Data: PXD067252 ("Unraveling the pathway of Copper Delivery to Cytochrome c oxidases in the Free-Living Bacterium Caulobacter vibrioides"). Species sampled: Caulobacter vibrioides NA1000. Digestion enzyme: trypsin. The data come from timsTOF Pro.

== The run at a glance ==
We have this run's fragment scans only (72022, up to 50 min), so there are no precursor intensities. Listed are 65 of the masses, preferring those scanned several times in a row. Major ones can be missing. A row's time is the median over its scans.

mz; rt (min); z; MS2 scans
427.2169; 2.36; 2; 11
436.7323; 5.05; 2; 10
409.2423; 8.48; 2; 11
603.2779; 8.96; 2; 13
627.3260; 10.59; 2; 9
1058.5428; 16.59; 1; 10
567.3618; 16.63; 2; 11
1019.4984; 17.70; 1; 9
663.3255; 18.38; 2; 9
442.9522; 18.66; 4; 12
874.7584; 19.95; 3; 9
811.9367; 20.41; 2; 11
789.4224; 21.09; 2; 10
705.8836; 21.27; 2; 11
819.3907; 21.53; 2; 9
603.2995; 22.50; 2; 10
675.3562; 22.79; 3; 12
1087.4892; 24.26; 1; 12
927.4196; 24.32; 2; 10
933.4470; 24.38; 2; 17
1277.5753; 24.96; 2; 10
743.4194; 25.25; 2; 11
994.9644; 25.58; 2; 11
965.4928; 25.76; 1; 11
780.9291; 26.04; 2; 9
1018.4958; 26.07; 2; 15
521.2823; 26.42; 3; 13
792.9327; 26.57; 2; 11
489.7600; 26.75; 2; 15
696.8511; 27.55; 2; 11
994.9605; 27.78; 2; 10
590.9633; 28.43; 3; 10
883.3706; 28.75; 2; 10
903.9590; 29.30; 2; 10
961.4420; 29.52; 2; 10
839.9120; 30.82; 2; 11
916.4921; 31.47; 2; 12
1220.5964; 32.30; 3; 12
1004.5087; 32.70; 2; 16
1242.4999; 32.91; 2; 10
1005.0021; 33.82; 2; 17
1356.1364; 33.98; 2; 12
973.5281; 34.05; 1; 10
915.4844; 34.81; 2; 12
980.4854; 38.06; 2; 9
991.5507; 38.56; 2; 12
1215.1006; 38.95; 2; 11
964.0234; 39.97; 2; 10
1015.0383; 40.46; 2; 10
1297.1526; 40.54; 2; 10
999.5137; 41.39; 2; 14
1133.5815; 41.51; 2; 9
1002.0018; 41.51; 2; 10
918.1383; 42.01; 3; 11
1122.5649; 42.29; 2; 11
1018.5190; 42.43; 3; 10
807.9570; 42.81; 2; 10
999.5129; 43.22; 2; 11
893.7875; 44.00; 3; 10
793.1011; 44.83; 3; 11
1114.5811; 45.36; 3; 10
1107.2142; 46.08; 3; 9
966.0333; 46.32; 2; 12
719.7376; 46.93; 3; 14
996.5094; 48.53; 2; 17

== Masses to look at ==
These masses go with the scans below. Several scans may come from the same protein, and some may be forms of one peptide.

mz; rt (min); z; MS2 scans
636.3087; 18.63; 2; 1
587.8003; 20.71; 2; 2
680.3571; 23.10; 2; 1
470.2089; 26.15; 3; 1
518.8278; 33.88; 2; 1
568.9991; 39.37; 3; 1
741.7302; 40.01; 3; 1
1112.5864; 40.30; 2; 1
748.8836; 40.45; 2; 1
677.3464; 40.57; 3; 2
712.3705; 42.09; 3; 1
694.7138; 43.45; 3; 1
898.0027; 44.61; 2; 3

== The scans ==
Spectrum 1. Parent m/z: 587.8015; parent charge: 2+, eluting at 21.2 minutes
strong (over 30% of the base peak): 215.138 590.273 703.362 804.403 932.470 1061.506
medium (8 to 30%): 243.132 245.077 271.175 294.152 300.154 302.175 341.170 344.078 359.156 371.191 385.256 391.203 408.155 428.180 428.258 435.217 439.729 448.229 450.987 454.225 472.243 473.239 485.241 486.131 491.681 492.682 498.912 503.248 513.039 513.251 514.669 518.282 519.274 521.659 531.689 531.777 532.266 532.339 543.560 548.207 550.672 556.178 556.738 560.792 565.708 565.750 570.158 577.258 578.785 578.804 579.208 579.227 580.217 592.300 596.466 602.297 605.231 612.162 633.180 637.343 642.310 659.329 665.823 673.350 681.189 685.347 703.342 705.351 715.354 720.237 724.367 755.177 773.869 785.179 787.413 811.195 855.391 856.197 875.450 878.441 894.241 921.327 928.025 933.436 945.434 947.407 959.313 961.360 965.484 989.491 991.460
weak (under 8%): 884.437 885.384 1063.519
Rank 1: IEGATISPDGSK (99%)
From: Acylamino-acid-releasing enzyme (CCNA_01100, A0A0H3C6H0)
Fragment annotation: 215.138 a2 | 243.132 b2 | 300.154 b3 | 359.156 internal-EGAT | 371.191 b4 | 454.225 b5-H2O | 472.243 b5 | 485.241 y5-H2O | 503.248 y5 | 578.804 precursor-H2O(2+) | 590.273 y6 | 685.347 y7-H2O | 703.362 y7 | 804.403 y8 | 875.450 y9 | 884.437 b9 | 932.470 y10 | 1061.506 y11

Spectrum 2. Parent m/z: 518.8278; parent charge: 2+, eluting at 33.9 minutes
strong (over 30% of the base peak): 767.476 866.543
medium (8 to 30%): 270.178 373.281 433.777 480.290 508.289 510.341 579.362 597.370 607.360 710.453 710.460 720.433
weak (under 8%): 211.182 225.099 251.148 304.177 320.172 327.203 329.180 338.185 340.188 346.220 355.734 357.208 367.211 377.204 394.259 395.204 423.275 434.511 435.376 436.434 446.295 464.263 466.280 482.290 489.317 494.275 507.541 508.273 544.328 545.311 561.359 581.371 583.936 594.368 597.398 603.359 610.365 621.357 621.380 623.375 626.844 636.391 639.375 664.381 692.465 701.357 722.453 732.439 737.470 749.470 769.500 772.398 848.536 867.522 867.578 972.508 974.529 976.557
Rank 1: AVVGLSHLLK (99%)
From: Conserved hypothetical membrane protein (CCNA_00417, A0A0H3C5U4)
Fragment annotation: 225.099 internal-SH | 251.148 internal-HL | 270.178 b3 | 320.172 internal-LSH-H2O | 327.203 b4 | 338.185 internal-LSH | 355.734 y6(2+) | 373.281 y3 | 395.204 internal-GLSH | 433.777 y8(2+) | 510.341 y4 | 579.362 y5-H2O | 597.370 y5 | 664.381 b7 | 710.453 y6 | 749.470 y7-H2O | 767.476 y7 | 848.536 y8-H2O | 866.543 y8

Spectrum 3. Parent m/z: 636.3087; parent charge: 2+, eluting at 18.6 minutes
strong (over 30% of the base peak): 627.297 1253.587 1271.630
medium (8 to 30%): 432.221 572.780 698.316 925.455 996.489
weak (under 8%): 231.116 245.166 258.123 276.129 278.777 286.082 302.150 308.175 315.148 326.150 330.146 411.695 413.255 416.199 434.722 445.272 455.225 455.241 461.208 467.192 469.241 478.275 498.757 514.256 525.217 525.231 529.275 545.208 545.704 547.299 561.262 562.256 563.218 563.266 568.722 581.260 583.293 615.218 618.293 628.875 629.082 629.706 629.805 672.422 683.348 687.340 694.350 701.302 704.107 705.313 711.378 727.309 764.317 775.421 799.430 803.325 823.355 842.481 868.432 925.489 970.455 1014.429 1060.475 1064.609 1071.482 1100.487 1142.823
Rank 1: QFAGGIHEAGER (99%)
From: histidine kinase (CCNA_02978, A0A0H3CC03)
Fragment annotation: 258.123 b2-H2O | 276.129 b2 | 330.146 b3-NH3 | 411.695 b8-H2O(2+) | 432.221 y4 | 434.722 y8(2+) | 461.208 b5 | 561.262 y5 | 563.266 y11-H2O(2+) | 627.297 precursor-H2O(2+) | 698.316 y6 | 868.432 y8 | 925.455 y9 | 996.489 y10

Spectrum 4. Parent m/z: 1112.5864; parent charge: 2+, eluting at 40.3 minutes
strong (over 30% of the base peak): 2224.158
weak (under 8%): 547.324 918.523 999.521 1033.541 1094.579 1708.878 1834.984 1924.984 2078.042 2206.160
Rank 1: LSVTDGGVTTLFN(+0.98)GTGRPGVFK (90%)
From: Penicillin-binding protein (CCNA_02190, A0A0H3CA22)
Fragment annotation: 547.324 y5 | 918.523 y9 | 1033.541 y10 | 1708.878 y17 | 1924.984 y19 | 2078.042 b21 | 2224.158 precursor

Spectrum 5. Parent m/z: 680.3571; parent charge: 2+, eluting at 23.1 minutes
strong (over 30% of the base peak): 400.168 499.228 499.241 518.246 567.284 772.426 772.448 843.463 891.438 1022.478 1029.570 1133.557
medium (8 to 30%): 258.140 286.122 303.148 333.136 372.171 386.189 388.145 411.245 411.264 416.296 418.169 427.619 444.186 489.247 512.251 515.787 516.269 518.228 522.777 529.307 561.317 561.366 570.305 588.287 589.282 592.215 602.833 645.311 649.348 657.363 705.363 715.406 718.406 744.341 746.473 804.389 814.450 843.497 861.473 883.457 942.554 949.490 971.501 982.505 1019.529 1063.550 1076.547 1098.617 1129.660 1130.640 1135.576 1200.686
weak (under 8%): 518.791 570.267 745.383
Rank 1: C(+57.02)AVSVAGPSDLRK (99%)
From: Acylamino-acid-releasing enzyme (CCNA_01100, A0A0H3C6H0)
Fragment annotation: 303.148 a3 | 400.168 b4-H2O | 416.296 y3 | 418.169 b4 | 499.228 b5-H2O | 570.267 b6-H2O | 588.287 b6 | 645.311 b7 | 715.406 y6 | 772.426 y7 | 843.463 y8 | 942.554 y9 | 1029.570 y10

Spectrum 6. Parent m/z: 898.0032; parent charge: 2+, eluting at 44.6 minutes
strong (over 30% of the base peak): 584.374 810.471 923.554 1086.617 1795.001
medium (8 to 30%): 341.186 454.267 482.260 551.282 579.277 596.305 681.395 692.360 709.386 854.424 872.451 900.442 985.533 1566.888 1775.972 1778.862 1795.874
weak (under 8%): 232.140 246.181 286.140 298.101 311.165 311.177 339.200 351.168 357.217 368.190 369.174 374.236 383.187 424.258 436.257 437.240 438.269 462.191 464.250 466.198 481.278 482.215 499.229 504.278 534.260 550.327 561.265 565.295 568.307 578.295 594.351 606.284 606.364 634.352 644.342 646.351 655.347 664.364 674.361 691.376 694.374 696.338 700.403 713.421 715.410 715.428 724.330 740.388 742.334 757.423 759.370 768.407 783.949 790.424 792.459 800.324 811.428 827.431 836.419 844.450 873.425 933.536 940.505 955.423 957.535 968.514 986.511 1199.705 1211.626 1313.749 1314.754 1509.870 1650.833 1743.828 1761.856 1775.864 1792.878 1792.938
Rank 1: LDGPVNLYLPEPLQVK (99%)
From: Penicillin-binding protein (CCNA_02190, A0A0H3CA22)
Fragment annotation: 246.181 y2 | 286.140 b3 | 339.200 internal-PLQ | 357.217 y3-NH3 | 368.190 internal-GPVN | 369.174 internal-DGPV | 374.236 y3 | 383.187 b4 | 424.258 internal-PVNL | 437.240 internal-LPEP | 438.269 internal-PLQV | 454.267 a5 | 464.250 b5-H2O | 482.260 b5 | 504.278 internal-NLYL | 565.295 internal-PEPLQ | 568.307 a6 | 578.295 b6-H2O | 579.277 b6-NH3 | 584.374 y5 | 596.305 b6 | 664.364 internal-PEPLQV | 681.395 a7 | 691.376 b7-H2O | 692.360 b7-NH3 | 700.403 internal-PVNLYL | 709.386 b7 | 713.421 y6 | 783.949 y14(2+) | 792.459 y7-H2O | 810.471 y7 | 844.450 a8 | 872.451 b8 | 923.554 y8 | 957.535 a9 | 968.514 b9-NH3 | 985.533 b9 | 1086.617 y9 | 1199.705 y10 | 1211.626 b11 | 1313.749 y11 | 1314.754 y11 M+1 | 1509.870 y13 | 1566.888 y14 | 1795.001 precursor

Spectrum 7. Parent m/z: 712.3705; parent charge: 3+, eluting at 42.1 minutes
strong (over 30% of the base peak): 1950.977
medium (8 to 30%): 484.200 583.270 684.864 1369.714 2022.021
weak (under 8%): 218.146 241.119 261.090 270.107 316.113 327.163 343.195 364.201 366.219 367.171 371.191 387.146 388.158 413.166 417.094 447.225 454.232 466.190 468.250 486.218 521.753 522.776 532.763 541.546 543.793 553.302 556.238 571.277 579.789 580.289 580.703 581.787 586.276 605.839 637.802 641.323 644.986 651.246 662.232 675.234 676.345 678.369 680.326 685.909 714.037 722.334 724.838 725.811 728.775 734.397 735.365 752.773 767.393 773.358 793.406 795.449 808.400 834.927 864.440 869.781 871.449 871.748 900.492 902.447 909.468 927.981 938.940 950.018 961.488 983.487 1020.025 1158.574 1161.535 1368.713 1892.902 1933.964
Rank 1: no reliable match

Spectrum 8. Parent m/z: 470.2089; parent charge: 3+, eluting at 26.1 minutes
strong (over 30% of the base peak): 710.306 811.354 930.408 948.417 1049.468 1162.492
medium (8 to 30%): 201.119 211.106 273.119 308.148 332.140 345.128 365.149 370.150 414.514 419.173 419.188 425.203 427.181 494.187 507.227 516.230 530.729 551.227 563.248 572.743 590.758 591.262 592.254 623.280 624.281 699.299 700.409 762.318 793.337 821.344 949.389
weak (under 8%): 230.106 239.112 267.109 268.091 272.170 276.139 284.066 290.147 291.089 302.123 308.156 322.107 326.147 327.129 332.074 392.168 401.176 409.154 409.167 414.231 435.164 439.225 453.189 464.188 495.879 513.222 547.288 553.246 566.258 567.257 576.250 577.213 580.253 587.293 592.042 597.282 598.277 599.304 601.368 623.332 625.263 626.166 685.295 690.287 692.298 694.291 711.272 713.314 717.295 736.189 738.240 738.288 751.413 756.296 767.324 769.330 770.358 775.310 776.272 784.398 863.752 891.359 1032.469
Rank 1: DLMTHTSGFEDR (99%)
From: Penicillin-binding protein (CCNA_02190, A0A0H3CA22)
Fragment annotation: 211.106 b2-H2O | 273.119 y2-NH3 | 290.147 y2 | 326.147 internal-HTS | 401.176 y3-H2O | 419.188 y3 | 516.230 y9-H2O(2+) | 566.258 y4 | 580.253 b5-H2O | 590.758 y10(2+) | 591.262 y10(2+) M+1 | 623.280 y5 | 692.298 y6-H2O | 710.306 y6 | 811.354 y7 | 930.408 y8-H2O | 948.417 y8 | 1049.468 y9 | 1162.492 y10-H2O

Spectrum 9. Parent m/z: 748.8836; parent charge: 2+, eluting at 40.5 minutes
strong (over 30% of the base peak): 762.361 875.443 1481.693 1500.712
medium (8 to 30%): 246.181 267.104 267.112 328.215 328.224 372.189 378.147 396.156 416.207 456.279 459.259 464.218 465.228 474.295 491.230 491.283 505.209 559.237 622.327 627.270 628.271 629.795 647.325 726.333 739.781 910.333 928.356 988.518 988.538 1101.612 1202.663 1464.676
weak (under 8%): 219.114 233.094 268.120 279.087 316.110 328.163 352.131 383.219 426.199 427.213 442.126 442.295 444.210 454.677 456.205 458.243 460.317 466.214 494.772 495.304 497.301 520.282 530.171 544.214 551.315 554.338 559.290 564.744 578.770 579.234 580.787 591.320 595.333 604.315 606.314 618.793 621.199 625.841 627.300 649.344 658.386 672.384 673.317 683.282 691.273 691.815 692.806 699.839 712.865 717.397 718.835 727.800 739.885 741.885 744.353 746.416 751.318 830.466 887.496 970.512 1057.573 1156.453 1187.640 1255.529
Rank 1: YMTLLLN(+0.98)GGTIDGK (90%)
From: Penicillin-binding protein (CCNA_02190, A0A0H3CA22)
Fragment annotation: 267.112 a2 | 328.224 internal-TLL | 378.147 b3-H2O | 396.156 b3 | 491.230 b4-H2O | 494.772 y10(2+) | 551.315 y11(2+) | 604.315 b5-H2O | 622.327 b5 | 647.325 y7 | 717.397 b6-H2O | 739.885 precursor-H2O(2+) | 744.353 y8-H2O | 762.361 y8 | 875.443 y9 | 970.512 y10-H2O | 988.538 y10 | 1101.612 y11 | 1202.663 y12

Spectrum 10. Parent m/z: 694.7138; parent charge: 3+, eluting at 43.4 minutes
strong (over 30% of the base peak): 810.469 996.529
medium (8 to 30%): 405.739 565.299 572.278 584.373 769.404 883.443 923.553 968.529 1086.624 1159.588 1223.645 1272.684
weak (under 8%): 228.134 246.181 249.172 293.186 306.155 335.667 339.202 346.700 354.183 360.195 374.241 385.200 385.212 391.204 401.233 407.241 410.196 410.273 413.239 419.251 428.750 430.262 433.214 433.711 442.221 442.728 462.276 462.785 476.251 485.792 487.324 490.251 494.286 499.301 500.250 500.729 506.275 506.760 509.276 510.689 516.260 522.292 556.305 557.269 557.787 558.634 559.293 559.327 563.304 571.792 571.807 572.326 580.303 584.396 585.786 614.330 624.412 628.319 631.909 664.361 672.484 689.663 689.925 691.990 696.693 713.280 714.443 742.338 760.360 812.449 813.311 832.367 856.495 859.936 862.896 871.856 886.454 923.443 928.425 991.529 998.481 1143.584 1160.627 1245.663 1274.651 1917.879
Relative to scan 6, the neutral mass is about 287.13 Da heavier. The peaks in common include that scan's y2, y3, y5, y7, y8 and y9. Moved by the same mass: scan 6's b5 to 769.404 (b7 here), b6 to 883.443 (b8 here), b7 to 996.529 (b9 here), b8 to 1159.588 (b10 here), b9 to 1272.684 (b11 here).
Rank 1: MRLDGPVNLYLPEPLQVK (90%)
From: Penicillin-binding protein (CCNA_02190, A0A0H3CA22)
Fragment annotation: 228.134 internal-NL | 246.181 y2 | 335.667 b6(2+) | 339.202 internal-PLQ | 374.241 y3 | 385.200 b7(2+) | 401.233 b3 | 405.739 y7(2+) | 433.214 b8-H2O(2+) | 433.711 b8-NH3(2+) | 442.221 b8(2+) | 462.276 y8(2+) | 487.324 y4 | 490.251 b9-NH3(2+) | 516.260 b4 | 565.299 internal-PEPLQ | 571.792 b10-NH3(2+) | 580.303 b10(2+) | 584.373 y5 | 628.319 b11-NH3(2+) | 664.361 internal-PEPLQV | 769.404 b7 | 810.469 y7 | 883.443 b8 | 923.553 y8 | 968.529 b17(2+) | 996.529 b9 | 1086.624 y9 | 1159.588 b10 | 1272.684 b11

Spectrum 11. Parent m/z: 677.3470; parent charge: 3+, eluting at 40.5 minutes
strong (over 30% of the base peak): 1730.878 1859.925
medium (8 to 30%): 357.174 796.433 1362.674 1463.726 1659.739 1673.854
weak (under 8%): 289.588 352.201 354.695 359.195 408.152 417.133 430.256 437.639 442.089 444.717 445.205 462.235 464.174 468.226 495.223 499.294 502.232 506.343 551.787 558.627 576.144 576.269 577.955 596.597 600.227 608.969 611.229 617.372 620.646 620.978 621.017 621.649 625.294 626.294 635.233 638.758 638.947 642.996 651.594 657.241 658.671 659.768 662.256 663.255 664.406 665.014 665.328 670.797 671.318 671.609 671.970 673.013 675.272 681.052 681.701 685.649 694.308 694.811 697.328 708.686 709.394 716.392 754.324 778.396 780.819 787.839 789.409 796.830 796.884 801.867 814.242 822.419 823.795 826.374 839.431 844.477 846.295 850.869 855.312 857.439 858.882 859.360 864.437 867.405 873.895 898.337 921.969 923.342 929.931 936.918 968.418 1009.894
Rank 1: AVEGPLTLVFDSNGDRPSR (90%)
From: Penicillin-binding protein (CCNA_02190, A0A0H3CA22)
Fragment annotation: 357.174 b4 | 444.717 y8(2+) | 464.174 internal-FDSN | 502.232 y9(2+) | 620.646 y17(3+) | 620.978 y17(3+) M+1 | 625.294 y11(2+) | 857.439 y16-NH3(2+) | 1362.674 y12 | 1463.726 y13 | 1673.854 y15 | 1730.878 y16 | 1859.925 y17

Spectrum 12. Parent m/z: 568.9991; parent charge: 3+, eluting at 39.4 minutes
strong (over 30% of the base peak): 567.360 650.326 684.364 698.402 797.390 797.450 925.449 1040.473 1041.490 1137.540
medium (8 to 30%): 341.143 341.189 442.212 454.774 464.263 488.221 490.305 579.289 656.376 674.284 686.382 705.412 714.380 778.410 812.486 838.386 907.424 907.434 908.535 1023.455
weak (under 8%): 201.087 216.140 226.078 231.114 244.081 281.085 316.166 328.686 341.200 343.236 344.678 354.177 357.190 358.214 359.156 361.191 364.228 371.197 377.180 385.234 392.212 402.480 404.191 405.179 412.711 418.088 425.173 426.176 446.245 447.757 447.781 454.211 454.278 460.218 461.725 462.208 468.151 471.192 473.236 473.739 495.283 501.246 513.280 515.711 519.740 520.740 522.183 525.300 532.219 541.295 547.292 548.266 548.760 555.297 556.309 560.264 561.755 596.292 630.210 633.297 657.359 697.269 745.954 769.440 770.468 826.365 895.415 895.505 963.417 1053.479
Rank 1: LADRVEIPIMLIHGK (99%)
From: Acylamino-acid-releasing enzyme (CCNA_01100, A0A0H3C6H0)
Fragment annotation: 341.189 y3 | 358.214 internal-IML | 447.757 b8(2+) | 454.278 y4 | 454.774 y8(2+) | 495.283 b9-H2O(2+) | 567.360 y5 | 656.376 a6 | 684.364 b6 | 698.402 y6 | 705.412 internal-PIMLIH | 797.450 b7 | 908.535 y8

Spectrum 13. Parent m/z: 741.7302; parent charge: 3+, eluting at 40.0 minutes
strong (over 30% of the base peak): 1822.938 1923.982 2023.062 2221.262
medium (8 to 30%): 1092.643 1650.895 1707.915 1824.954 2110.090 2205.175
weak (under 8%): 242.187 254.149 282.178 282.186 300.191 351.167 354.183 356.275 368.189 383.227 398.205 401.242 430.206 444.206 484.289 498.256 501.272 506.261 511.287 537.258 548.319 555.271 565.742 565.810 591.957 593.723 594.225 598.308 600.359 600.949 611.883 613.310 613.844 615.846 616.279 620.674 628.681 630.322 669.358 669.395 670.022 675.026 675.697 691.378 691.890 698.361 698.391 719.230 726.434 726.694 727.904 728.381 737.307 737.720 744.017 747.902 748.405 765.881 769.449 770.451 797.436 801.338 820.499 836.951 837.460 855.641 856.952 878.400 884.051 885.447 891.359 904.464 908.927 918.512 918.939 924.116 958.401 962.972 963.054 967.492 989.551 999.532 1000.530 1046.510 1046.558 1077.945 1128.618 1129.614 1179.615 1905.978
Against scan 4, this peptide measures about 0.99 Da lighter. The peaks in common include that scan's y9. Shifted by that mass: scan 4's y17 to 1707.915, y19 to 1923.982.
Rank 1: LSVTDGGVTTLFNGTGRPGVFK (90%)
From: Penicillin-binding protein (CCNA_02190, A0A0H3CA22)
Fragment annotation: 254.149 internal-PGV | 282.178 b3-H2O | 300.191 b3 | 383.227 b4-H2O | 401.242 b4 | 498.256 b5-H2O | 555.271 b6-H2O | 675.026 y20(3+) | 747.902 y14(2+) | 748.405 y14(2+) M+1 | 797.436 y15(2+) | 918.512 y9 | 1179.615 y11 | 1650.895 y16 | 1707.915 y17 | 1822.938 y18 | 1905.978 y19-H2O | 1923.982 y19 | 2023.062 y20 | 2110.090 y21

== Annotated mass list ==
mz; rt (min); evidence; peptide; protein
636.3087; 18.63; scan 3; QFAGGIHEAGER; histidine kinase (A0A0H3CC03)
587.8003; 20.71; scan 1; IEGATISPDGSK; Acylamino-acid-releasing enzyme (A0A0H3C6H0)
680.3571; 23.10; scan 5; C(+57.02)AVSVAGPSDLRK; Acylamino-acid-releasing enzyme (A0A0H3C6H0)
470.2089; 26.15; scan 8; DLMTHTSGFEDR; Penicillin-binding protein (A0A0H3CA22)
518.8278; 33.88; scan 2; AVVGLSHLLK; Conserved hypothetical membrane protein (A0A0H3C5U4)
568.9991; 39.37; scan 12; LADRVEIPIMLIHGK; Acylamino-acid-releasing enzyme (A0A0H3C6H0)
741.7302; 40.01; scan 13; LSVTDGGVTTLFNGTGRPGVFK; Penicillin-binding protein (A0A0H3CA22)
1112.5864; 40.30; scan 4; LSVTDGGVTTLFN(+0.98)GTGRPGVFK; Penicillin-binding protein (A0A0H3CA22)
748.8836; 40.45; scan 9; YMTLLLN(+0.98)GGTIDGK; Penicillin-binding protein (A0A0H3CA22)
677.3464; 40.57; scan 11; AVEGPLTLVFDSNGDRPSR; Penicillin-binding protein (A0A0H3CA22)
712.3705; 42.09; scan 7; unassigned; -
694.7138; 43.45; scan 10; MRLDGPVNLYLPEPLQVK; Penicillin-binding protein (A0A0H3CA22)
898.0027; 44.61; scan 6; LDGPVNLYLPEPLQVK; Penicillin-binding protein (A0A0H3CA22)

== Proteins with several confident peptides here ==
- Scans 1, 5 and 12: 3 peptides of Acylamino-acid-releasing enzyme (CCNA_01100, A0A0H3C6H0). These scans cover residues 35-46, 514-526 and 568-582 of its 642 residues.
- Scans 4, 6, 8, 9, 10, 11 and 13: 6 peptides of Penicillin-binding protein (CCNA_02190, A0A0H3CA22). These scans cover residues 176-193, 205-216, 352-365 and 509-549 of its 712 residues.